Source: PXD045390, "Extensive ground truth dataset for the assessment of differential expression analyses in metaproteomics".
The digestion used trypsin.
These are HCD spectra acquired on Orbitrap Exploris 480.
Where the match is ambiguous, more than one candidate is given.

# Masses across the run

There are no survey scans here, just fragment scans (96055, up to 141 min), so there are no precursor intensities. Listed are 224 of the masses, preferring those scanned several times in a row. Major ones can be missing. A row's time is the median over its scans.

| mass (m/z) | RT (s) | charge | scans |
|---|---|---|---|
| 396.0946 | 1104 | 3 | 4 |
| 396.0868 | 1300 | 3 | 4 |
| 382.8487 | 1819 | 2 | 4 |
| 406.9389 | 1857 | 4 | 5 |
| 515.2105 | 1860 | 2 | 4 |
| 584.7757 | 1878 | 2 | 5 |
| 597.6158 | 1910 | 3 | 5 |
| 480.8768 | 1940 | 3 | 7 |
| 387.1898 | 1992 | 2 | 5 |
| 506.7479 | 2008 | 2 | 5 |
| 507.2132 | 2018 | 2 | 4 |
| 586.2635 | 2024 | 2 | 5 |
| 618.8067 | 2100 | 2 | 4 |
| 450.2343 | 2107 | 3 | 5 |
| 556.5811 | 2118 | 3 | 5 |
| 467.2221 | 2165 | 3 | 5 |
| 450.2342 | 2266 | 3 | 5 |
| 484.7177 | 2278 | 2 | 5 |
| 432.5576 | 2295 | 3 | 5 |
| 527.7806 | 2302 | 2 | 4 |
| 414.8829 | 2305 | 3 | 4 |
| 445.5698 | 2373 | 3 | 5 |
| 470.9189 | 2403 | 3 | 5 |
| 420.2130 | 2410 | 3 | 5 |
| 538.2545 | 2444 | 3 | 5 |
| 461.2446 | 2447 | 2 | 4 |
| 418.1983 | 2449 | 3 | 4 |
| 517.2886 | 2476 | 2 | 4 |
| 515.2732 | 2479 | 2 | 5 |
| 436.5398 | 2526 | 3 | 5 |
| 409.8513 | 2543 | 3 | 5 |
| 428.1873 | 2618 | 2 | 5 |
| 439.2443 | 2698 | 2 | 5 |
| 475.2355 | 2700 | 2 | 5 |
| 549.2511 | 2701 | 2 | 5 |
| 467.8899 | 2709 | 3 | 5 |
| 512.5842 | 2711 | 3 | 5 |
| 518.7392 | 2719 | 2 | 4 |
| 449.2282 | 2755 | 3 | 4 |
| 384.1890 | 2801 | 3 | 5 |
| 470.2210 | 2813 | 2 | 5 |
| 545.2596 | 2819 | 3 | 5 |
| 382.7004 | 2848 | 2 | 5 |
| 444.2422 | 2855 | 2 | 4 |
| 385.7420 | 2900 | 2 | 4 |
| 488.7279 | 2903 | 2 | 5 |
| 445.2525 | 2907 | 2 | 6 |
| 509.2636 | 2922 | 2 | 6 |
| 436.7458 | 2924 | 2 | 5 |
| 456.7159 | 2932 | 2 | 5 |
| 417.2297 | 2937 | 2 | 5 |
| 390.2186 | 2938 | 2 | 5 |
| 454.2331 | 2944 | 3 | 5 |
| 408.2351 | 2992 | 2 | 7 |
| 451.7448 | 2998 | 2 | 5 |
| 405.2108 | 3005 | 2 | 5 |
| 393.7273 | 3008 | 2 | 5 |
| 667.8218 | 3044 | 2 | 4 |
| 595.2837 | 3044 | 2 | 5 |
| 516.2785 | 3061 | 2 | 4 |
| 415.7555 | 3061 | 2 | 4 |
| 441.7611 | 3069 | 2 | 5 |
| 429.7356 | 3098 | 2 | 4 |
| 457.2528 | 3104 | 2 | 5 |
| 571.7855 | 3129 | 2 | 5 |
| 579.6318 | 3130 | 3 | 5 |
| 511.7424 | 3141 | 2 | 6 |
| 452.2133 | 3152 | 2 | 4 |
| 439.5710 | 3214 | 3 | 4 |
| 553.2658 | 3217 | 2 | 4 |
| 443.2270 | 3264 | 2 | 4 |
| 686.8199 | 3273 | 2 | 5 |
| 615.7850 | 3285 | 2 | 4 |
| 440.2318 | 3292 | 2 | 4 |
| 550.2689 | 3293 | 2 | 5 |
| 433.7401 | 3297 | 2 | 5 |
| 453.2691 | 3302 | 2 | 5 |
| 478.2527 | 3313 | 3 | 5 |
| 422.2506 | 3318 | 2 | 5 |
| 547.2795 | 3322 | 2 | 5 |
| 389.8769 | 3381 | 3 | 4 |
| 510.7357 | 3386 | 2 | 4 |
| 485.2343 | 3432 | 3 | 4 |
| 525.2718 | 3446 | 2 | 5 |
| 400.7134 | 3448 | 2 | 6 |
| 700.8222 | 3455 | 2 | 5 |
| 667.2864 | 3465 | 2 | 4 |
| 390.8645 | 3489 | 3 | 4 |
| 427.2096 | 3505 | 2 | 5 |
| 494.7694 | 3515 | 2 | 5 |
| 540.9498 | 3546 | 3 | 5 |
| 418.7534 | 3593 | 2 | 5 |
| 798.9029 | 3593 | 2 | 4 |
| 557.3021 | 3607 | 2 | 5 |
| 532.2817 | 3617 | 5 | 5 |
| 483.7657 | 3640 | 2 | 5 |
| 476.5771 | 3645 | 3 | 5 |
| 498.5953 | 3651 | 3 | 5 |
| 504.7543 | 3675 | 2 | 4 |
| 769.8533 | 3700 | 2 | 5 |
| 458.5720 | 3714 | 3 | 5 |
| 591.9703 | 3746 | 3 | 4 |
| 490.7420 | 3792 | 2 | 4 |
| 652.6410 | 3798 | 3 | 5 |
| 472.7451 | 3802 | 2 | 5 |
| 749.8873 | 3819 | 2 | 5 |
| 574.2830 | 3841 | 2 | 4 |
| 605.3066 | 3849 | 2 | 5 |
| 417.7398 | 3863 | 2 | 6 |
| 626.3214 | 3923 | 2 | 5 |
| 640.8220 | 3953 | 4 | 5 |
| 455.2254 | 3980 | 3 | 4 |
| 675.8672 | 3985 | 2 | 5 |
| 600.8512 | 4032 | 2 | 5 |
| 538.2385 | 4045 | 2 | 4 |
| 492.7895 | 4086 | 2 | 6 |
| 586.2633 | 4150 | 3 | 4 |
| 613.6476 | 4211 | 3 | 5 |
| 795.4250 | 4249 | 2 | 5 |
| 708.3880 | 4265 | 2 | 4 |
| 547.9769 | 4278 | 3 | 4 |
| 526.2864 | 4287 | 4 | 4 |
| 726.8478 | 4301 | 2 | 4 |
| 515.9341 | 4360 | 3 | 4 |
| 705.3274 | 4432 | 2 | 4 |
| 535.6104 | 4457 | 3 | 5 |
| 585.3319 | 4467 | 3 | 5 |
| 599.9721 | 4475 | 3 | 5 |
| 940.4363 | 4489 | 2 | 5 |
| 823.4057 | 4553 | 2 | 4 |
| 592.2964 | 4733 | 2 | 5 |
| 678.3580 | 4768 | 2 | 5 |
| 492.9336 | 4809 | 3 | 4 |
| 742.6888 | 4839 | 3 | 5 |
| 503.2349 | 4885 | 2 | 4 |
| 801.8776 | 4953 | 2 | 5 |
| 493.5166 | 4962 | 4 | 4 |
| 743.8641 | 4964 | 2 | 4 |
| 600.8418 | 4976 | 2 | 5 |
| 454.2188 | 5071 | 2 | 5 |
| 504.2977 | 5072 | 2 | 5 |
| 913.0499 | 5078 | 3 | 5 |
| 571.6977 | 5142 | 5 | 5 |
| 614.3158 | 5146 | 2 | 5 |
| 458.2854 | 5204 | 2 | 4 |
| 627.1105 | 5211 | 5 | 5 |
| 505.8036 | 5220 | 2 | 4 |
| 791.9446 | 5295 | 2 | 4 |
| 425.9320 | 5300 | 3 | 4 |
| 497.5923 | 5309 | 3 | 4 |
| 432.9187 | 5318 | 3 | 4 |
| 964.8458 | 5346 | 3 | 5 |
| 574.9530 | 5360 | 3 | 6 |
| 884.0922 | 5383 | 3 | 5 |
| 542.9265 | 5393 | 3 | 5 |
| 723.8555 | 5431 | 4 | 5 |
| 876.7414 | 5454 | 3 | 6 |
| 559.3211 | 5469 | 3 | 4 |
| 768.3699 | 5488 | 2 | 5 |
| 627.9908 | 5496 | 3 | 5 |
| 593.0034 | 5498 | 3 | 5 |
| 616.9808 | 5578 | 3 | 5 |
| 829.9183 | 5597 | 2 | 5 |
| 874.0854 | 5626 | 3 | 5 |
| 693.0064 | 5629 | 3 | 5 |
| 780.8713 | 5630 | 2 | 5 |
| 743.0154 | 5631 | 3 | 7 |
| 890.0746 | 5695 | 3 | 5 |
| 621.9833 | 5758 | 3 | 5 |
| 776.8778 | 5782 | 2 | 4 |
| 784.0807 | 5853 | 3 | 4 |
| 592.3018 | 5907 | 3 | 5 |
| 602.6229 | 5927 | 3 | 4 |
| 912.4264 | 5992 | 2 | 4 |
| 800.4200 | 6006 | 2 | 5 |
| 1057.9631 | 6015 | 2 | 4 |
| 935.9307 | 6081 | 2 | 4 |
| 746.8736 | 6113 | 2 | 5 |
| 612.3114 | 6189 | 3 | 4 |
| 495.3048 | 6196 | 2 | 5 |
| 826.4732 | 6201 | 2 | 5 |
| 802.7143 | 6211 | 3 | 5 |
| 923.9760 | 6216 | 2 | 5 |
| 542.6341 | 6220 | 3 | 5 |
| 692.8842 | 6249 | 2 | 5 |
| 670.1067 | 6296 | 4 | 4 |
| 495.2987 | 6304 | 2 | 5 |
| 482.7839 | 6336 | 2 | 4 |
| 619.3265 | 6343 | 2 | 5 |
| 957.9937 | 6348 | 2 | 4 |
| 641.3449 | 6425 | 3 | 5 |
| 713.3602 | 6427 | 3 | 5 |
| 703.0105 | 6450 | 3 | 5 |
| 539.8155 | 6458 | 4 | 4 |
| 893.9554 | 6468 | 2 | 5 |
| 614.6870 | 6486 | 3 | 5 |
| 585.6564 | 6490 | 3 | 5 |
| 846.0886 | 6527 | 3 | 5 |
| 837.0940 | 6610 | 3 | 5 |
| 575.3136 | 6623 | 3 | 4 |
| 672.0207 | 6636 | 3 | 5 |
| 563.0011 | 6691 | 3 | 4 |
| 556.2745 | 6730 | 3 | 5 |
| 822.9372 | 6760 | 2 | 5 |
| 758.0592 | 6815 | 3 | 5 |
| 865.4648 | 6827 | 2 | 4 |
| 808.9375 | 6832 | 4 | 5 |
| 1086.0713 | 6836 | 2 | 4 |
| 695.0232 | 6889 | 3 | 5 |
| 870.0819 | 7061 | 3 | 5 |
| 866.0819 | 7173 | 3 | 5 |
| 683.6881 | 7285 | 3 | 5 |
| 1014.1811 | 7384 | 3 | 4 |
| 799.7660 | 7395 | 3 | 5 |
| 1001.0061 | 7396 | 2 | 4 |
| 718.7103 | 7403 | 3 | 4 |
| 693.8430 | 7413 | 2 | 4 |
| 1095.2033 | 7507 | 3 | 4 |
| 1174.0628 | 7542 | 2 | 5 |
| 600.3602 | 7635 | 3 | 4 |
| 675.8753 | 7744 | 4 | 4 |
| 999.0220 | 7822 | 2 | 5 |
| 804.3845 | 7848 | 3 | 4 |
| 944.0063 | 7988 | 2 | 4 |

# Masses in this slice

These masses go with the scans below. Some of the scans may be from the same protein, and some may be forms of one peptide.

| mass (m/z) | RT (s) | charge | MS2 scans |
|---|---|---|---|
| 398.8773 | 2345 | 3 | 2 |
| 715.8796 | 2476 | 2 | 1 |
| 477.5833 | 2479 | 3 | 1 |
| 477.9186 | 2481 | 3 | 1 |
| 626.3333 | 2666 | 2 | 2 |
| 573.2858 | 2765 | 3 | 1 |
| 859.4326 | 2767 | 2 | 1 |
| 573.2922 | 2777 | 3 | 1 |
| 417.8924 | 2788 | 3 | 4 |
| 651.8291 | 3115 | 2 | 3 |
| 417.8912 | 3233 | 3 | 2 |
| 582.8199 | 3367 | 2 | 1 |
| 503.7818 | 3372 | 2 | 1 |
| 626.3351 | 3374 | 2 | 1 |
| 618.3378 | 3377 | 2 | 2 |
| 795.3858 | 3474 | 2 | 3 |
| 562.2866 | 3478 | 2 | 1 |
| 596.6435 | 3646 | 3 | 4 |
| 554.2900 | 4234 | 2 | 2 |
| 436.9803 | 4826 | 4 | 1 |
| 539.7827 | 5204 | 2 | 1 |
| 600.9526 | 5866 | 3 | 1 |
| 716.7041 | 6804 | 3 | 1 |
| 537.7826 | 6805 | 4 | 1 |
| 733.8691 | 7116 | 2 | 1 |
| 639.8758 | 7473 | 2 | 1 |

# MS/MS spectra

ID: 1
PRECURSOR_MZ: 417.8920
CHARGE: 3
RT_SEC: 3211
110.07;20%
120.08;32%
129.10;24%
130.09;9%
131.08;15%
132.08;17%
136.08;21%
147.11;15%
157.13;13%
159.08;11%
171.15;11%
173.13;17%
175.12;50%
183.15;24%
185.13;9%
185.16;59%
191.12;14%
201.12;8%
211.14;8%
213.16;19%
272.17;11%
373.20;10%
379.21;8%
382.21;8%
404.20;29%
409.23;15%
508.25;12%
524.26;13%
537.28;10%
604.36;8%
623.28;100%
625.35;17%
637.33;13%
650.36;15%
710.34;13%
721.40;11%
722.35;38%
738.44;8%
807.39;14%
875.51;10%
Proposed peptide: ASAM[Oxidation]SAIESIKK
Confidence: 90%
Protein: DUF1508 domain-containing protein (RL4020, Q1MC22, Rhizobium johnstonii)
Matched peaks: {"y(1)": 147.11, "y(5)": 604.36, "y(8)": 875.51, "b(2)": 159.08, "y(1)-H2O": 129.10, "y(1)-NH3": 130.09, "a(2)": 131.08}
Further peaks fit a co-eluting peptide: NQSLPWDHPR (3+, m/z 417.21): y(1) 175.12, y(2) 272.17, y(3) 409.23, y(4) 524.26, y(5) 710.34, y(6) 807.39

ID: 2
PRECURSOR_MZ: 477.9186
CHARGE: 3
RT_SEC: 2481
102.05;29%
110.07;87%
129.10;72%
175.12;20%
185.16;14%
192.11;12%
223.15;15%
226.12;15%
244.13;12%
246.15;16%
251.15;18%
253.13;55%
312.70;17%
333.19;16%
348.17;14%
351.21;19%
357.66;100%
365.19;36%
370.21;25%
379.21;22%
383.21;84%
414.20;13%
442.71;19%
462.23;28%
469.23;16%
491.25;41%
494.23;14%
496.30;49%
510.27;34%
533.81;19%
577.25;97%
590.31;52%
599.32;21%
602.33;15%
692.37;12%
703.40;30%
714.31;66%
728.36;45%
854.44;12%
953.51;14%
Proposed peptide: KNTPSAEIVDQTK selected as M+1
Confidence: 90%
Protein: DUF1508 domain-containing protein (RL4020, Q1MC22, Rhizobium johnstonii)
Matched peaks: {"y(4)": 491.25, "y(5)": 590.31, "y(6)": 703.40, "b(6)": 599.32, "b(7)": 728.36, "y(1)-H2O": 129.10, "b(2)-NH3": 226.12, "b(5)-H2O": 510.27, "immonium E": 102.05}

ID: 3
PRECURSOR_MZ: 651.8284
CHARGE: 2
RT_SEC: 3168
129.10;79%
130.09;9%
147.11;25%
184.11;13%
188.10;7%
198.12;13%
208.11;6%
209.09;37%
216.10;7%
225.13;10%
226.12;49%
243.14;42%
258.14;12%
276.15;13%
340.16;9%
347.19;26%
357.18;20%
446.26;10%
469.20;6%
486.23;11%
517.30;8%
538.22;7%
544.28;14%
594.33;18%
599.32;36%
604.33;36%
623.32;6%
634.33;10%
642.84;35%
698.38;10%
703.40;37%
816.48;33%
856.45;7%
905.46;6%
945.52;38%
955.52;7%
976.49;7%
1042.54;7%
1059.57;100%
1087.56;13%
Proposed peptide: NTPSAEIVDQTK
Confidence: 90%
Protein: DUF1508 domain-containing protein (RL4020, Q1MC22, Rhizobium johnstonii)
Matched peaks: {"y(1)": 147.11, "y(6)": 703.40, "y(10)": 1087.56, "y(10)++": 544.28, "b(2)": 216.10, "y(1)-H2O": 129.10, "y(1)-NH3": 130.09, "a(2)": 188.10}
Further peaks fit a co-eluting peptide: NKNELVSAVAEK (2+, m/z 651.36): b(2) 243.14, y(2) 276.15, y(3) 347.19, y(4) 446.26, b(4) 486.23, y(5) 517.30, y(6) 604.33, b(6) 698.38, y(8) 816.48, b(8) 856.45, y(9) 945.52, b(9) 955.52, y(10) 1059.57

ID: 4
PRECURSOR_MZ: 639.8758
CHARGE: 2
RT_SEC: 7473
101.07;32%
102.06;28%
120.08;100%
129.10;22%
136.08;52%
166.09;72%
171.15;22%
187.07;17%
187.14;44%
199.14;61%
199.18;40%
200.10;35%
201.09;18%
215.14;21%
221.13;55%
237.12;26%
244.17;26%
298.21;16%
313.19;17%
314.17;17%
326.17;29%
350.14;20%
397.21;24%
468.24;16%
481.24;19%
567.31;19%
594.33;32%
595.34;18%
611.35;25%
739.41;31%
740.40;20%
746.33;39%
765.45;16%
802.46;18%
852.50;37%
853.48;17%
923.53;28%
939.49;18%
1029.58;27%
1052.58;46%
Proposed peptide: no confident match

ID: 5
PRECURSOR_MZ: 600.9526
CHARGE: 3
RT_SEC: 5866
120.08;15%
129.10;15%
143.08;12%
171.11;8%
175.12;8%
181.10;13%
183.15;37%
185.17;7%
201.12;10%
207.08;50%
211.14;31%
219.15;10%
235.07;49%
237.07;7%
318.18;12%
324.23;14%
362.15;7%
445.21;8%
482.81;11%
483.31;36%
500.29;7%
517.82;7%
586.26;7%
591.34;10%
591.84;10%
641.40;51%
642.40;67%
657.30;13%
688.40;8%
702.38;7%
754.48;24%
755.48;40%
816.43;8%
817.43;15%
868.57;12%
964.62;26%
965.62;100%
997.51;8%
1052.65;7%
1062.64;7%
Proposed peptide: unassigned
A peptide near this m/z would explain some peaks: M[Oxidation]SPILPLIGGGK (2+, m/z 599.85): b(2) 235.07, y(4) 318.18, b(4) 445.21, y(7) 641.40, y(8) 754.48, y(10) 964.62

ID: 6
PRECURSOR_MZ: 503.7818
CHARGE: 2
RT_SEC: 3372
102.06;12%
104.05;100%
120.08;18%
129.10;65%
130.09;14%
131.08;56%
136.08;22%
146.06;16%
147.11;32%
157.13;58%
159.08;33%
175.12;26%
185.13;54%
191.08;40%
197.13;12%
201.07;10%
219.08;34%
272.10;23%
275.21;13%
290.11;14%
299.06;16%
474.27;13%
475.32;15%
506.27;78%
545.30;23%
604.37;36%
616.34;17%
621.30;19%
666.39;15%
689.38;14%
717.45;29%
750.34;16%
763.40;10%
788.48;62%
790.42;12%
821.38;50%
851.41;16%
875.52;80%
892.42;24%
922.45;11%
Against scan 1, this peptide measures about 245.11 Da lighter. Shared peaks include scan 1's y(1), y(5) and y(8).
Proposed peptide: MSAIESIKK
Confidence: 99%
Protein: DUF1508 domain-containing protein (RL4020, Q1MC22, Rhizobium johnstonii)
Matched peaks: {"y(1)": 147.11, "y(2)": 275.21, "y(4)": 475.32, "y(5)": 604.37, "y(6)": 717.45, "y(7)": 788.48, "y(8)": 875.52, "b(2)": 219.08, "b(3)": 290.11, "y(1)-H2O": 129.10, "y(1)-NH3": 130.09, "b(2)-H2O": 201.07, "b(3)-H2O": 272.10, "a(2)": 191.08, "int SA-CO": 131.08, "int AI-CO": 157.13, "int SA": 159.08, "int AI": 185.13, "immonium E": 102.06, "immonium M": 104.05}

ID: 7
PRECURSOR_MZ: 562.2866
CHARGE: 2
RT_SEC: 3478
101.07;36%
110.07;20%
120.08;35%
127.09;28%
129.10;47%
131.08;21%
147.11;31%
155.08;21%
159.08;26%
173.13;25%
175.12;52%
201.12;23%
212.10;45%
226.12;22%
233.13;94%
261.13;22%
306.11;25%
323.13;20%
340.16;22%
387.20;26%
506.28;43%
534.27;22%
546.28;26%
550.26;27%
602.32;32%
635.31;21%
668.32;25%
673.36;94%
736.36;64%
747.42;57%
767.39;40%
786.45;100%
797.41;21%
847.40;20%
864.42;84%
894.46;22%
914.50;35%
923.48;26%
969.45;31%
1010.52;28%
Against scan 1, this peptide measures about 128.10 Da lighter. Recurring here: scan 1's b(2) and y(1). Moved by the same mass: that scan's y(8) to 747.42 (y(7) here).
Proposed peptide: ASAM[Oxidation]SAIESIK
Confidence: 90%
Protein: DUF1508 domain-containing protein (RL4020, Q1MC22, Rhizobium johnstonii)
Matched peaks: {"y(1)": 147.11, "y(7)": 747.42, "y(8)": 894.46, "b(2)": 159.08, "y(1)-H2O": 129.10, "b(3)-H2O": 212.10, "a(2)": 131.08}
Further peaks fit a co-eluting peptide: ISGVVAYTDAK (2+, m/z 562.30): b(2) 201.12, y(6) 668.32, y(7) 767.39, y(9) 923.48, y(10) 1010.52

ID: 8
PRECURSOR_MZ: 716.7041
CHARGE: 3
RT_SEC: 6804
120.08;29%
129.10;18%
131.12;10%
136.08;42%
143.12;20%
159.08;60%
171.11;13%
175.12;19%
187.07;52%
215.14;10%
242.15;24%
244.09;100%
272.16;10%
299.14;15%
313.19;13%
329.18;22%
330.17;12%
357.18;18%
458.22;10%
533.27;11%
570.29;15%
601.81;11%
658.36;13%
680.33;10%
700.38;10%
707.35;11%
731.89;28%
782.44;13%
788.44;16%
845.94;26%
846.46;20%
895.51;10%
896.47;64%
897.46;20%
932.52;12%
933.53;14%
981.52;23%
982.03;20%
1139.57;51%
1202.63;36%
Proposed peptide: DAGLTDIFLGTTDKFVAAHR
Confidence: 99%
Protein: Acetyltransferase (RL1018, Q1MKJ0, Rhizobium johnstonii)
Matched peaks: {"y(1)": 175.12, "y(6)": 700.38, "y(11)": 1202.63, "y(11)++": 601.81, "y(12)++": 658.36, "y(13)++": 731.89, "y(14)++": 788.44, "y(15)++": 845.94, "y(16)++": 896.47, "y(18)++": 981.52, "b(2)": 187.07, "b(3)": 244.09, "b(4)": 357.18, "b(5)": 458.22, "a(2)": 159.08, "a(4)": 329.18, "int GL-CO": 143.12, "int GL": 171.11, "int LT": 215.14, "int AGL": 242.15, "int GLT": 272.16, "int LTD": 330.17, "immonium F": 120.08}

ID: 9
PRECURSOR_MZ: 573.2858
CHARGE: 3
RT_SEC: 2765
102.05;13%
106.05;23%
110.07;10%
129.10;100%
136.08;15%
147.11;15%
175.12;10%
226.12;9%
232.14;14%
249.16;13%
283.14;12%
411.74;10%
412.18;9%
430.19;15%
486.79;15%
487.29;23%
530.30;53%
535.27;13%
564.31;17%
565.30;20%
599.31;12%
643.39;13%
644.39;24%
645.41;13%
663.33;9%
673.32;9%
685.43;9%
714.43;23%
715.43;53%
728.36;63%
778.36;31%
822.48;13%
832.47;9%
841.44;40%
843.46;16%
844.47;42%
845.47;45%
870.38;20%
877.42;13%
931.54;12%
Proposed peptide: KNTPSAEIVDQTKAES
Confidence: 90%
Protein: DUF1508 domain-containing protein (RL4020, Q1MC22, Rhizobium johnstonii)
Matched peaks: {"y(1)": 106.05, "y(5)": 535.27, "y(6)": 663.33, "y(7)": 778.36, "y(8)": 877.42, "b(6)": 599.31, "b(7)": 728.36, "b(8)": 841.44, "b(2)-NH3": 226.12, "immonium E": 102.05}

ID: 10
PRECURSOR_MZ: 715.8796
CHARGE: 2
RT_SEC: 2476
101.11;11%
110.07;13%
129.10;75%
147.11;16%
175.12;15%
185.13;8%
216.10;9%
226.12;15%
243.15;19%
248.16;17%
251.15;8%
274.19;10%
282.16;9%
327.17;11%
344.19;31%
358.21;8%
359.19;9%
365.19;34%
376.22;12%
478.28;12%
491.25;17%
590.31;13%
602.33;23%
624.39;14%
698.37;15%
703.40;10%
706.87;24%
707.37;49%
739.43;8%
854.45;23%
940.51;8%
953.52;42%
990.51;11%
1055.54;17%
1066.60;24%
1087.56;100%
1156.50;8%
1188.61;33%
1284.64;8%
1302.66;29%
Compared with scan 3, the neutral mass is about 128.10 Da heavier. Shared peaks include that scan's y(1), y(6) and y(10). Moved by the same mass: scan 3's b(2) to 344.19 (b(3) here).
Proposed peptide: KNTPSAEIVDQTK
Confidence: 99%
Protein: DUF1508 domain-containing protein (RL4020, Q1MC22, Rhizobium johnstonii)
Matched peaks: {"y(1)": 147.11, "y(2)": 248.16, "y(3)": 376.22, "y(4)": 491.25, "y(5)": 590.31, "y(6)": 703.40, "y(9)": 990.51, "y(10)": 1087.56, "y(11)": 1188.61, "y(12)": 1302.66, "b(2)": 243.15, "b(3)": 344.19, "b(9)": 940.51, "b(10)": 1055.54, "b(12)": 1284.64, "y(1)-H2O": 129.10, "y(3)-H2O": 358.21, "y(3)-NH3": 359.19, "b(2)-NH3": 226.12, "b(3)-NH3": 327.17, "a(1)": 101.11, "precursor-H2O++": 706.87, "int NT": 216.10}
Further peaks fit a co-eluting peptide: LNHLVDDKIHAR (2+, m/z 715.90): y(1) 175.12, b(3) 365.19, b(4) 478.28, y(5) 624.39, y(6) 739.43, y(7) 854.45, y(8) 953.52, y(9) 1066.60

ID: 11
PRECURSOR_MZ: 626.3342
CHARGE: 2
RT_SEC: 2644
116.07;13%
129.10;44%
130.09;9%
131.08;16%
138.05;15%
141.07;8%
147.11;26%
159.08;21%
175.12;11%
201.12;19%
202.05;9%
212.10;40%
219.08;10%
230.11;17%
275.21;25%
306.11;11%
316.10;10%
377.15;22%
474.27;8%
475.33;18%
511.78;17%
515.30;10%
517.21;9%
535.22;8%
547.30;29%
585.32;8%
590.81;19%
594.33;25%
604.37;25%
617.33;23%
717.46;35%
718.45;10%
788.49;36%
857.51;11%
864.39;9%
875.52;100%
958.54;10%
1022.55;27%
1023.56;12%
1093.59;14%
Same neutral mass as scan 1, at another charge, but 9 min earlier. Shared peaks include scan 1's b(2), y(1), y(5) and y(8).
Proposed peptide: ASAM[Oxidation]SAIESIKK
Confidence: 99%
Protein: DUF1508 domain-containing protein (RL4020, Q1MC22, Rhizobium johnstonii)
Matched peaks: {"y(1)": 147.11, "y(2)": 275.21, "y(4)": 475.33, "y(5)": 604.37, "y(7)": 788.49, "y(8)": 875.52, "y(9)": 1022.55, "y(9)++": 511.78, "y(10)": 1093.59, "y(10)++": 547.30, "y(11)++": 590.81, "b(2)": 159.08, "b(3)": 230.11, "b(4)": 377.15, "b(6)": 535.22, "y(1)-H2O": 129.10, "y(1)-NH3": 130.09, "y(8)-H2O": 857.51, "y(10)-CH4SO++": 515.30, "b(2)-H2O": 141.07, "b(3)-H2O": 212.10, "b(6)-H2O": 517.21, "a(2)": 131.08, "precursor-CH4SO++": 594.33, "precursor-H2O++": 617.33, "int SI": 201.12, "int AM[Oxidation]": 219.08, "int SAM[Oxidation]": 306.11}

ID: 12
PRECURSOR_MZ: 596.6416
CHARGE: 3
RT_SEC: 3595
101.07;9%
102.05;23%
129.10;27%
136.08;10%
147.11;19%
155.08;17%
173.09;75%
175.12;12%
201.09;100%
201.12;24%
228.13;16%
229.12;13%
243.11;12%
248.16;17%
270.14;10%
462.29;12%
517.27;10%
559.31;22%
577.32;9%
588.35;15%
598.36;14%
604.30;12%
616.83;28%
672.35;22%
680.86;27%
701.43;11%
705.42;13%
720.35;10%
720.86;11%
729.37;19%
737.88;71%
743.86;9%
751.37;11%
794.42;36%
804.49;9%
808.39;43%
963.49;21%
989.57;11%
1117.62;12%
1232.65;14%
Proposed peptide: none found

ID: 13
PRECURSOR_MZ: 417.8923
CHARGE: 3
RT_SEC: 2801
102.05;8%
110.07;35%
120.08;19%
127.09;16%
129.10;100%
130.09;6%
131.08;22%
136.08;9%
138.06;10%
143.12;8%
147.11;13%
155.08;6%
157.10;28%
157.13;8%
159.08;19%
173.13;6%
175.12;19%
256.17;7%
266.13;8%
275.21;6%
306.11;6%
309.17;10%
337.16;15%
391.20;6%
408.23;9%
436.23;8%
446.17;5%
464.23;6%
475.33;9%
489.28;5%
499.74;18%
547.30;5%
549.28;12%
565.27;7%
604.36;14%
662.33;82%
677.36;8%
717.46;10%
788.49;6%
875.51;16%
Same precursor as scan 1, but 7 min earlier. The peaks in common include that scan's b(2), y(1), y(5) and y(8).
Proposed peptide: ASAM[Oxidation]SAIESIKK
Confidence: 99%
Protein: DUF1508 domain-containing protein (RL4020, Q1MC22, Rhizobium johnstonii)
Matched peaks: {"y(1)": 147.11, "y(2)": 275.21, "y(4)": 475.33, "y(5)": 604.36, "y(6)": 717.46, "y(7)": 788.49, "y(8)": 875.51, "y(10)++": 547.30, "b(2)": 159.08, "y(1)-H2O": 129.10, "y(1)-NH3": 130.09, "b(5)-H2O": 446.17, "a(2)": 131.08, "int SAM[Oxidation]": 306.11, "immonium E": 102.05}

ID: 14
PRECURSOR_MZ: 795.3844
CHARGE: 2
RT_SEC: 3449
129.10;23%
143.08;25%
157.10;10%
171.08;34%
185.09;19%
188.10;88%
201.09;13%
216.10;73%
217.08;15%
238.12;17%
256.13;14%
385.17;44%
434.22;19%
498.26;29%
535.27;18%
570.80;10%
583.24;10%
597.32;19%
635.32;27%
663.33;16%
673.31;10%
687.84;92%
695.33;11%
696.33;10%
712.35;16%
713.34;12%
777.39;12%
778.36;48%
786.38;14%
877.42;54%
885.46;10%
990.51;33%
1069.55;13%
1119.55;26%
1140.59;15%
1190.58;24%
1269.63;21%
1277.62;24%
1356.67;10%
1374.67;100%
Compared with scan 9, this peptide measures about 128.08 Da lighter. Recurring here: that scan's y(5), y(6), y(7) and y(8). Shifted by that mass: that scan's b(8) to 713.34 (b(7) here).
Proposed peptide: NTPSAEIVDQTKAES
Confidence: 99%
Protein: DUF1508 domain-containing protein (RL4020, Q1MC22, Rhizobium johnstonii)
Matched peaks: {"y(4)": 434.22, "y(5)": 535.27, "y(6)": 663.33, "y(7)": 778.36, "y(8)": 877.42, "y(9)": 990.51, "y(10)": 1119.55, "y(11)": 1190.58, "y(12)": 1277.62, "y(13)": 1374.67, "y(13)++": 687.84, "b(2)": 216.10, "b(7)": 713.34, "y(2)-H2O": 217.08, "y(13)-H2O": 1356.67, "b(6)-NH3": 583.24, "b(7)-H2O": 695.33, "a(2)": 188.10, "precursor-H2O++": 786.38, "int PS-CO": 157.10, "int PS": 185.09, "int AE": 201.09, "int PSA-H2O": 238.12, "int PSA": 256.13, "int PSAE": 385.17, "int PSAEI": 498.26, "int PSAEIV": 597.32}

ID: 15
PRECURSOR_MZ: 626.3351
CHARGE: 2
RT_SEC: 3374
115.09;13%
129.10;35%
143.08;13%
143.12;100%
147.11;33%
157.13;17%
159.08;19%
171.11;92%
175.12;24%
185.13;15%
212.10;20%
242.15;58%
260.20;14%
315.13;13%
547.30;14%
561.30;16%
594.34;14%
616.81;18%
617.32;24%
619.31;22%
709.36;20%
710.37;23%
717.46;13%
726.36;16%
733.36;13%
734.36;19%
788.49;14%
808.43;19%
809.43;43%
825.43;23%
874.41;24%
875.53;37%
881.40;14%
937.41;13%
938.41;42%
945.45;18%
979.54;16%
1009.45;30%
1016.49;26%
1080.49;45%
Same neutral mass as scan 13, at another charge, but 10 min later. Recurring here: scan 13's b(2), y(1), y(6), y(7), y(8) and y(10)++.
Proposed peptide: ASAM[Oxidation]SAIESIKK
Confidence: 90%
Protein: DUF1508 domain-containing protein (RL4020, Q1MC22, Rhizobium johnstonii)
Matched peaks: {"y(1)": 147.11, "y(6)": 717.46, "y(7)": 788.49, "y(8)": 875.53, "y(10)++": 547.30, "b(2)": 159.08, "y(1)-H2O": 129.10, "b(3)-H2O": 212.10, "precursor-CH4SO++": 594.34, "precursor-H2O++": 617.32}
Further peaks fit a co-eluting peptide: AVAAGM[Oxidation]NPM[Oxidation]DLK (2+, m/z 625.30): b(2) 171.11, b(3) 242.15, y(2) 260.20, y(5) 619.31, y(6) 733.36, y(8) 937.41

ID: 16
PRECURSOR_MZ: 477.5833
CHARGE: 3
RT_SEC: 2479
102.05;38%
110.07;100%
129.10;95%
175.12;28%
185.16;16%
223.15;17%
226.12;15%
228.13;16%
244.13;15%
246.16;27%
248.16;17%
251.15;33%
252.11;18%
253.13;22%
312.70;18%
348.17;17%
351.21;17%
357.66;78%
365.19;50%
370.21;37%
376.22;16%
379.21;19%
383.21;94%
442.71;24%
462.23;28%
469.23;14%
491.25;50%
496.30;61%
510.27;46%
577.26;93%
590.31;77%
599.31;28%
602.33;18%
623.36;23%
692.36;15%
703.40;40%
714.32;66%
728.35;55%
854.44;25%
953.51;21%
Same neutral mass as scan 10, in a different charge state and at about the same time. The peaks in common include that scan's y(2), y(3), y(4), y(5) and y(6).
Proposed peptide: KNTPSAEIVDQTK
Confidence: 90%
Protein: DUF1508 domain-containing protein (RL4020, Q1MC22, Rhizobium johnstonii)
Matched peaks: {"y(2)": 248.16, "y(3)": 376.22, "y(4)": 491.25, "y(5)": 590.31, "y(6)": 703.40, "b(6)": 599.31, "b(7)": 728.35, "y(1)-H2O": 129.10, "b(2)-NH3": 226.12, "b(5)-H2O": 510.27, "immonium E": 102.05}
Further peaks fit a co-eluting peptide: LNHLVDDKIHAR (3+, m/z 477.60): y(1) 175.12, b(2) 228.13, y(2) 246.16, b(3) 365.19, y(3) 383.21, y(4) 496.30, y(7) 854.44, y(8) 953.51

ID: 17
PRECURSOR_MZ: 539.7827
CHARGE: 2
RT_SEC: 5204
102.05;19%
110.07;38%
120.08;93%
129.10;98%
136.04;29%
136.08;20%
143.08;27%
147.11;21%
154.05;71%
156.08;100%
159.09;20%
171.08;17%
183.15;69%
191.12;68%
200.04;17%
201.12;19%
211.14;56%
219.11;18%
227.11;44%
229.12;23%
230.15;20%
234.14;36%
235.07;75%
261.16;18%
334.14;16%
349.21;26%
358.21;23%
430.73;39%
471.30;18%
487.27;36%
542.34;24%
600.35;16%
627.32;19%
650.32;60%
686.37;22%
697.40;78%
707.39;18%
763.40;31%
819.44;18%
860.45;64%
Proposed peptide: AFPLMAVDSK
Confidence: 90%
Protein: Acetyltransferase (RL1018, Q1MKJ0, Rhizobium johnstonii)
Matched peaks: {"y(1)": 147.11, "y(2)": 234.14, "y(6)": 650.32, "y(7)": 763.40, "y(8)": 860.45, "y(8)++": 430.73, "b(2)": 219.11, "y(1)-H2O": 129.10, "a(2)": 191.12, "int FPL": 358.21, "int PLMAVD": 627.32, "immonium F": 120.08}
Further peaks fit a co-eluting peptide: SM[Oxidation]VEETKVPLFLAH (3+, m/z 539.62): y(1) 156.08, y(2) 227.11, b(2) 235.07, b(3) 334.14, y(4) 487.27, y(5) 600.35, y(6) 697.40

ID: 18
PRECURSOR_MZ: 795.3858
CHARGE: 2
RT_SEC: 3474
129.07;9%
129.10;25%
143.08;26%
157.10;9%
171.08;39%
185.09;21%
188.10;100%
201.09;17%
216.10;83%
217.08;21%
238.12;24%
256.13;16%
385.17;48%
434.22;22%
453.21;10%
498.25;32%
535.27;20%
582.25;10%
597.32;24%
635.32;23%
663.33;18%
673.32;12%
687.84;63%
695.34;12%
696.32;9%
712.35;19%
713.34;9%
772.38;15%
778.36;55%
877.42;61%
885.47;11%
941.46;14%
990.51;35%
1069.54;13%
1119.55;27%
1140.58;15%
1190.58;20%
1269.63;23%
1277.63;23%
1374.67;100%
Same precursor as scan 14 and at about the same time. Recurring here: that scan's y(7), y(8), y(9), y(10), y(11), y(12), y(13) and y(13)++.
Proposed peptide: NTPSAEIVDQTKAES
Confidence: 99%
Protein: DUF1508 domain-containing protein (RL4020, Q1MC22, Rhizobium johnstonii)
Matched peaks: {"y(4)": 434.22, "y(5)": 535.27, "y(6)": 663.33, "y(7)": 778.36, "y(8)": 877.42, "y(9)": 990.51, "y(10)": 1119.55, "y(11)": 1190.58, "y(12)": 1277.63, "y(13)": 1374.67, "y(13)++": 687.84, "b(2)": 216.10, "b(7)": 713.34, "y(2)-H2O": 217.08, "b(5)-H2O": 453.21, "b(6)-H2O": 582.25, "b(7)-H2O": 695.34, "b(7)-NH3": 696.32, "a(2)": 188.10, "int PS-CO": 157.10, "int PS": 185.09, "int AE": 201.09, "int PSA-H2O": 238.12, "int PSA": 256.13, "int PSAE": 385.17, "int PSAEI": 498.25, "int PSAEIV": 597.32}

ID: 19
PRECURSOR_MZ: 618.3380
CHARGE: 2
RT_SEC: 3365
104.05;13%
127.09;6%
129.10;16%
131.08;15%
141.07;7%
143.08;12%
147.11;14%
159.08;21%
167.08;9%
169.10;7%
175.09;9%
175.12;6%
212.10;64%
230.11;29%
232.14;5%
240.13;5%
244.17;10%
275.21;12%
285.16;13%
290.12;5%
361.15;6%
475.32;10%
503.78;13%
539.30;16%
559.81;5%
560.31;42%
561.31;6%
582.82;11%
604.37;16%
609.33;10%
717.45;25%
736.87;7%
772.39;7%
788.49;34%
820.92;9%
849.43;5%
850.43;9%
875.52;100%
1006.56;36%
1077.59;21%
Relative to scan 11, this peptide measures about 15.99 Da lighter. The peaks in common include that scan's b(2), b(3), y(1), y(2), y(4), y(5), y(7) and y(8). Moved by the same mass, divided by the ion's charge: scan 11's b(4) to 361.15, y(9) to 1006.56, y(9)++ to 503.78, y(10) to 1077.59, y(10)++ to 539.30.
Proposed peptide: ASAMSAIESIKK
Confidence: 99%
Protein: DUF1508 domain-containing protein (RL4020, Q1MC22, Rhizobium johnstonii)
Matched peaks: {"y(1)": 147.11, "y(2)": 275.21, "y(4)": 475.32, "y(5)": 604.37, "y(6)": 717.45, "y(7)": 788.49, "y(8)": 875.52, "y(9)": 1006.56, "y(9)++": 503.78, "y(10)": 1077.59, "y(10)++": 539.30, "y(11)++": 582.82, "b(2)": 159.08, "b(3)": 230.11, "b(4)": 361.15, "y(1)-H2O": 129.10, "b(2)-H2O": 141.07, "b(3)-H2O": 212.10, "a(2)": 131.08, "precursor-H2O++": 609.33, "int SAM": 290.12, "immonium M": 104.05}

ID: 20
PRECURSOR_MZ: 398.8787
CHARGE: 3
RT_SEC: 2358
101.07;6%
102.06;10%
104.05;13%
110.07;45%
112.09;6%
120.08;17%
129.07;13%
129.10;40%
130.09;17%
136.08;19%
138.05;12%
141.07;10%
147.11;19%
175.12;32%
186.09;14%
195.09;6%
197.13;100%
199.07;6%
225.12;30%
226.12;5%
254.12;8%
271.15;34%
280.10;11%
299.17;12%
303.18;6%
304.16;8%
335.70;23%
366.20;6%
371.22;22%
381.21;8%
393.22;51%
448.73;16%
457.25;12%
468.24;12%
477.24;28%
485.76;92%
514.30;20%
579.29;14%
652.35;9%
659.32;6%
Proposed peptide: [Gln->pyro-Glu]-QLGVSYFLER
Confidence: 50%
Competing matches: EGQWLLSSFK 10%; something unlisted 40%
Protein: 4-deoxy-L-threo-5-hexosulose-uronate ketol-isomerase (kduI, Q8X6I8, Escherichia coli), if the peptide is right
Matched peaks, taking the likeliest candidate: {"y(1)": 175.12, "y(2)": 304.16, "y(7)++": 457.25, "y(8)++": 485.76, "b(2)": 225.12, "b(4)": 381.21, "b(5)": 468.24, "y(7)-NH3++": 448.73, "y(8)-NH3++": 477.24, "a(2)": 197.13, "immonium Q": 101.07, "immonium E": 102.06, "immonium R-NH3": 112.09, "immonium F": 120.08, "immonium Y": 136.08}

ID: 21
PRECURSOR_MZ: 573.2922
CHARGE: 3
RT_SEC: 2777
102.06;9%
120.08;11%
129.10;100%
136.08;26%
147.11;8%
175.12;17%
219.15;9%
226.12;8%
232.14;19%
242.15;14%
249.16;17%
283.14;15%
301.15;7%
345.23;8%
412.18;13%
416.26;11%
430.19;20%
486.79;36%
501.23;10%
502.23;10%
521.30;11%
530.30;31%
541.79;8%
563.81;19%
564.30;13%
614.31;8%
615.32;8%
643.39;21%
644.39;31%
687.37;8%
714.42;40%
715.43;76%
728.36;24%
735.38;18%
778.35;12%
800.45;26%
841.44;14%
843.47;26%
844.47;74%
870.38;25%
The same precursor as scan 9 and at about the same time. Recurring here: scan 9's b(7), b(8) and y(7).
Proposed peptide: KNTPSAEIVDQTKAES
Confidence: 60%
Competing matches: something unlisted 40%
Protein: DUF1508 domain-containing protein (RL4020, Q1MC22, Rhizobium johnstonii), if the peptide is right
Matched peaks: {"y(7)": 778.35, "b(7)": 728.36, "b(8)": 841.44, "b(2)-NH3": 226.12, "immonium E": 102.06}

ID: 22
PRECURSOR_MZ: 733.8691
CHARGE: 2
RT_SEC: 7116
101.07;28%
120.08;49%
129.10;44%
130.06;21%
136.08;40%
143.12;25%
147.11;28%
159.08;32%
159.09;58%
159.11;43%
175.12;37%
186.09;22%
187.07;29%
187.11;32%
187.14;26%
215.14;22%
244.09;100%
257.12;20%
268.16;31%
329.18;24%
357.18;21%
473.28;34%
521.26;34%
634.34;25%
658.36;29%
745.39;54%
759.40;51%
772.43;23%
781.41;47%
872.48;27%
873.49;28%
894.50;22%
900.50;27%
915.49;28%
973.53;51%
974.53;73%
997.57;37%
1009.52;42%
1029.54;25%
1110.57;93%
Compared with scan 8, this peptide measures about 681.37 Da lighter. Recurring here: scan 8's b(2), b(3) and b(4). Shifted by that mass: that scan's y(11) to 521.26 (y(5) here).
Proposed peptide: DAGLTDIFLGTTDK
Confidence: 99%
Protein: Acetyltransferase (RL1018, Q1MKJ0, Rhizobium johnstonii)
Matched peaks: {"y(1)": 147.11, "y(5)": 521.26, "y(6)": 634.34, "y(7)": 781.41, "y(9)": 1009.52, "y(10)": 1110.57, "b(2)": 187.07, "b(3)": 244.09, "b(4)": 357.18, "y(1)-H2O": 129.10, "a(2)": 159.08, "a(4)": 329.18, "immonium F": 120.08}

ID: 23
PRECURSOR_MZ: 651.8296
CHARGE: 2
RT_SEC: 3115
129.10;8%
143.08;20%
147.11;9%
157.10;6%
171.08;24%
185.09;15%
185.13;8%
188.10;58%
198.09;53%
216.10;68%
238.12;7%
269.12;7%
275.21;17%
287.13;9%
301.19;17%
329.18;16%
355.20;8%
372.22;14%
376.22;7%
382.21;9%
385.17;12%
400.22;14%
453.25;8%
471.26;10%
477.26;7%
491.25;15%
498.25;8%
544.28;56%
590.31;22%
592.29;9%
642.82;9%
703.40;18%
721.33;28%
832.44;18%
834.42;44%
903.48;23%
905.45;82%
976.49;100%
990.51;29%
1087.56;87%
Same precursor as scan 3. The peaks in common include that scan's b(2), y(1), y(6), y(10) and y(10)++.
Proposed peptide: NTPSAEIVDQTK
Confidence: 99%
Protein: DUF1508 domain-containing protein (RL4020, Q1MC22, Rhizobium johnstonii)
Matched peaks: {"y(1)": 147.11, "y(3)": 376.22, "y(4)": 491.25, "y(5)": 590.31, "y(6)": 703.40, "y(7)": 832.44, "y(8)": 903.48, "y(9)": 990.51, "y(10)": 1087.56, "y(10)++": 544.28, "b(2)": 216.10, "y(1)-H2O": 129.10, "b(2)-H2O": 198.09, "a(2)": 188.10, "precursor-H2O++": 642.82, "int PS-CO": 157.10, "int PS": 185.09, "int PSAE": 385.17, "int PSAEI": 498.25}

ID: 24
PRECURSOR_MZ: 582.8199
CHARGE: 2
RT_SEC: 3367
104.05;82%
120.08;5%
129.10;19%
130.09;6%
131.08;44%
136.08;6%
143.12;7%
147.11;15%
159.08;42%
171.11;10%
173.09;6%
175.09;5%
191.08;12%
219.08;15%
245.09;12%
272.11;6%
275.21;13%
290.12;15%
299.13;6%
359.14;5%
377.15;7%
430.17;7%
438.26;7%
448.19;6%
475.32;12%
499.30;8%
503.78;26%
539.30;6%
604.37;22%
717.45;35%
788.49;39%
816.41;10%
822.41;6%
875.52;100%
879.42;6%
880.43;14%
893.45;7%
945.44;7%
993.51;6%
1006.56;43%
Relative to scan 19, this peptide measures about 71.04 Da lighter. Shared peaks include that scan's y(4), y(5), y(6), y(7), y(8), y(9), y(9)++ and y(10)++. Shifted by that mass: that scan's b(3) to 159.08 (b(2) here), b(4) to 290.12 (b(3) here).
Proposed peptide: SAMSAIESIKK
Confidence: 99%
Protein: DUF1508 domain-containing protein (RL4020, Q1MC22, Rhizobium johnstonii)
Matched peaks: {"y(1)": 147.11, "y(2)": 275.21, "y(4)": 475.32, "y(5)": 604.37, "y(6)": 717.45, "y(7)": 788.49, "y(8)": 875.52, "y(8)++": 438.26, "y(9)": 1006.56, "y(9)++": 503.78, "y(10)++": 539.30, "b(2)": 159.08, "b(3)": 290.12, "b(4)": 377.15, "b(5)": 448.19, "y(1)-H2O": 129.10, "y(1)-NH3": 130.09, "b(3)-H2O": 272.11, "b(4)-H2O": 359.14, "b(5)-H2O": 430.17, "a(2)": 131.08, "int MS-CO": 191.08, "int MS": 219.08, "immonium M": 104.05}

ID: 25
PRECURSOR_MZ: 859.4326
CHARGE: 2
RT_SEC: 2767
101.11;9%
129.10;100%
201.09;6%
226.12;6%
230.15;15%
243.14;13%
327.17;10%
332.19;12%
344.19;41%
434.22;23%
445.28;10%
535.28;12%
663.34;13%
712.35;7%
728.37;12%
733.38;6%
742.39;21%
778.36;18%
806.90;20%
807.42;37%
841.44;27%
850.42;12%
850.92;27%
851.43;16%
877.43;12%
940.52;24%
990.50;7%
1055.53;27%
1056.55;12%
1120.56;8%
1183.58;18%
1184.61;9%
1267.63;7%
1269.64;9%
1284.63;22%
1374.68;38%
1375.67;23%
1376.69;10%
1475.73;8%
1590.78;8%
The same neutral mass as scan 9, in a different charge state and at about the same time. Recurring here: that scan's b(7), b(8), y(5), y(6), y(7) and y(8).
Proposed peptide: KNTPSAEIVDQTKAES
Confidence: 99%
Protein: DUF1508 domain-containing protein (RL4020, Q1MC22, Rhizobium johnstonii)
Matched peaks: {"y(4)": 434.22, "y(5)": 535.28, "y(6)": 663.34, "y(7)": 778.36, "y(8)": 877.43, "y(9)": 990.50, "y(13)": 1374.68, "y(14)": 1475.73, "b(2)": 243.14, "b(3)": 344.19, "b(7)": 728.37, "b(8)": 841.44, "b(9)": 940.52, "b(10)": 1055.53, "b(11)": 1183.58, "b(12)": 1284.63, "b(14)++": 742.39, "b(15)++": 806.90, "b(2)-NH3": 226.12, "b(3)-NH3": 327.17, "b(12)-NH3": 1267.63, "b(14)-H2O++": 733.38, "a(1)": 101.11, "precursor-H2O++": 850.42, "precursor-NH3++": 850.92, "int AE": 201.09, "int TK": 230.15}

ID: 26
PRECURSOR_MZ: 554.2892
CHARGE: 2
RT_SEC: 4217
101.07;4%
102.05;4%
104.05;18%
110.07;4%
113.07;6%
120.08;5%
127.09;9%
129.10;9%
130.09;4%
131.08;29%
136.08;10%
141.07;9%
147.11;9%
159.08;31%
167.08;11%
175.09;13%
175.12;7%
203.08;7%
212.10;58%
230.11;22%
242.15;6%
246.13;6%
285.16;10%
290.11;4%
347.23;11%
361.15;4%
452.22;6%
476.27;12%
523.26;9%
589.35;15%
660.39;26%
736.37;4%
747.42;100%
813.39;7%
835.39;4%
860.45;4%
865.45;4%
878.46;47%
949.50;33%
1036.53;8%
Against scan 7, this peptide measures about 15.99 Da lighter. Shared peaks include that scan's b(2), y(1) and y(7). Shifted by that mass: that scan's y(8) to 878.46.
Proposed peptide: ASAMSAIESIK
Confidence: 99%
Protein: DUF1508 domain-containing protein (RL4020, Q1MC22, Rhizobium johnstonii)
Matched peaks: {"y(1)": 147.11, "y(3)": 347.23, "y(4)": 476.27, "y(5)": 589.35, "y(6)": 660.39, "y(7)": 747.42, "y(8)": 878.46, "y(9)": 949.50, "y(10)": 1036.53, "b(2)": 159.08, "b(3)": 230.11, "b(4)": 361.15, "y(1)-H2O": 129.10, "y(1)-NH3": 130.09, "y(8)-H2O": 860.45, "b(2)-H2O": 141.07, "b(3)-H2O": 212.10, "a(2)": 131.08, "int AM-CO": 175.09, "int AM": 203.08, "int SAM": 290.11, "immonium E": 102.05, "immonium M": 104.05}

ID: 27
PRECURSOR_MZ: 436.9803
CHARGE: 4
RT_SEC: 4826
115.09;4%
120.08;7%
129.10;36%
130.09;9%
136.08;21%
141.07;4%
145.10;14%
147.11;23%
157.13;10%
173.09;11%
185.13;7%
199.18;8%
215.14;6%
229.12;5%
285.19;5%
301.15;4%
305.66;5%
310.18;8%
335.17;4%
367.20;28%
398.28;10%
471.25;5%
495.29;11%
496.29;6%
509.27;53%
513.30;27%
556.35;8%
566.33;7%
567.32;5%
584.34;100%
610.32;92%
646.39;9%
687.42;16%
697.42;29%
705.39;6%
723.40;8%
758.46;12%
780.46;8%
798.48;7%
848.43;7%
Proposed peptide: not identified
A peptide near this m/z would explain some peaks: KGVLDALTAAGYK (3+, m/z 436.25): y(1) 147.11, b(3) 285.19, y(2) 310.18, y(3) 367.20, b(4) 398.28, y(5) 509.27, b(5) 513.30, b(6) 584.34, y(6) 610.32, b(7) 697.42, y(7) 723.40

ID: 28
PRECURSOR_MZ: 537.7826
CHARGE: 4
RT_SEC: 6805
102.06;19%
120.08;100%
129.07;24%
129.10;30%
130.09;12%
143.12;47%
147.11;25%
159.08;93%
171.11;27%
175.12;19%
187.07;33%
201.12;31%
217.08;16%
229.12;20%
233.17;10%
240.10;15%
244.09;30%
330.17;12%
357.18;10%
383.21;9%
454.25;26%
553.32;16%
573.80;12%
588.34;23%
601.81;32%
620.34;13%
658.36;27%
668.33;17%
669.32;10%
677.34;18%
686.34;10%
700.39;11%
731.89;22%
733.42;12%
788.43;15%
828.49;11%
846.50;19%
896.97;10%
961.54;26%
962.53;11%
The same neutral mass as scan 8, in a different charge state and at about the same time. The peaks in common include scan 8's b(3), b(4), y(1), y(6), y(11)++, y(12)++, y(13)++ and y(14)++.
Proposed peptide: DAGLTDIFLGTTDKFVAAHR
Confidence: 99%
Protein: Acetyltransferase (RL1018, Q1MKJ0, Rhizobium johnstonii)
Matched peaks: {"y(1)": 175.12, "y(3)": 383.21, "y(4)": 454.25, "y(5)": 553.32, "y(6)": 700.39, "y(7)": 828.49, "y(11)++": 601.81, "y(12)++": 658.36, "y(13)++": 731.89, "y(14)++": 788.43, "b(2)": 187.07, "b(3)": 244.09, "b(4)": 357.18, "b(7)": 686.34, "b(7)-H2O": 668.33, "a(2)": 159.08, "int AG": 129.07, "int GL-CO": 143.12, "int GL": 171.11, "int DI-CO": 201.12, "int TD": 217.08, "int DI": 229.12, "int LTD": 330.17, "immonium F": 120.08}

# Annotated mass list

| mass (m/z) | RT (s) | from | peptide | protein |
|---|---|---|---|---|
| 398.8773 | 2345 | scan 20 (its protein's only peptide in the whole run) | [Gln->pyro-Glu]-QLGVSYFLER (only a guess) | kduI, if the peptide is right (rests on one peptide) |
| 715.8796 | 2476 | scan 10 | KNTPSAEIVDQTK | DUF1508 domain-containing protein (Q1MC22) |
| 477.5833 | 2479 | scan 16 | KNTPSAEIVDQTK | DUF1508 domain-containing protein (Q1MC22) |
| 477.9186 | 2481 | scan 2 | KNTPSAEIVDQTK selected as M+1 | DUF1508 domain-containing protein (Q1MC22) |
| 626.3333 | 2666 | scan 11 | ASAM[Oxidation]SAIESIKK | DUF1508 domain-containing protein (Q1MC22) |
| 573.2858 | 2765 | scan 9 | KNTPSAEIVDQTKAES | DUF1508 domain-containing protein (Q1MC22) |
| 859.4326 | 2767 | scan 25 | KNTPSAEIVDQTKAES | DUF1508 domain-containing protein (Q1MC22) |
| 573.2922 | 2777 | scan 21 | KNTPSAEIVDQTKAES (uncertain) | DUF1508 domain-containing protein (Q1MC22), if the peptide is right |
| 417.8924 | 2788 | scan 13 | ASAM[Oxidation]SAIESIKK | DUF1508 domain-containing protein (Q1MC22) |
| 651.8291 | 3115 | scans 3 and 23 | NTPSAEIVDQTK | DUF1508 domain-containing protein (Q1MC22) |
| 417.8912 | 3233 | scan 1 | ASAM[Oxidation]SAIESIKK | DUF1508 domain-containing protein (Q1MC22) |
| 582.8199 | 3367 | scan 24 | SAMSAIESIKK | DUF1508 domain-containing protein (Q1MC22) |
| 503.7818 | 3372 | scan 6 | MSAIESIKK | DUF1508 domain-containing protein (Q1MC22) |
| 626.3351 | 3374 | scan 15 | ASAM[Oxidation]SAIESIKK | DUF1508 domain-containing protein (Q1MC22) |
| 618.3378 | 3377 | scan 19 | ASAMSAIESIKK | DUF1508 domain-containing protein (Q1MC22) |
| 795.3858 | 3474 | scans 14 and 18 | NTPSAEIVDQTKAES | DUF1508 domain-containing protein (Q1MC22) |
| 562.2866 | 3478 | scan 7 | ASAM[Oxidation]SAIESIK | DUF1508 domain-containing protein (Q1MC22) |
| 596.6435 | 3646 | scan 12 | unknown | - |
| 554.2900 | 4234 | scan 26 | ASAMSAIESIK | DUF1508 domain-containing protein (Q1MC22) |
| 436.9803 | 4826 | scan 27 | unknown | - |
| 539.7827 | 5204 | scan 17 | AFPLMAVDSK | Acetyltransferase (Q1MKJ0) |
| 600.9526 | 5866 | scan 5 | unknown | - |
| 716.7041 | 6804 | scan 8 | DAGLTDIFLGTTDKFVAAHR | Acetyltransferase (Q1MKJ0) |
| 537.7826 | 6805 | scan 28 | DAGLTDIFLGTTDKFVAAHR | Acetyltransferase (Q1MKJ0) |
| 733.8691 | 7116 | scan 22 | DAGLTDIFLGTTDK | Acetyltransferase (Q1MKJ0) |
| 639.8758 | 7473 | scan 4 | unknown | - |

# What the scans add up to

- Scans 1, 2, 3, 6, 7, 9, 10, 11, 13, 14, 15, 16, 18, 19, 23, 24, 25 and 26: 8 peptides of DUF1508 domain-containing protein (RL4020, Q1MC22, Rhizobium johnstonii). These scans cover residues 36-62 of its 62 residues. Scan 21 may belong here too.
- Scans 8, 17, 22 and 28: 3 peptides of Acetyltransferase (RL1018, Q1MKJ0, Rhizobium johnstonii). These scans cover residues 110-129 and 147-156 of its 163 residues.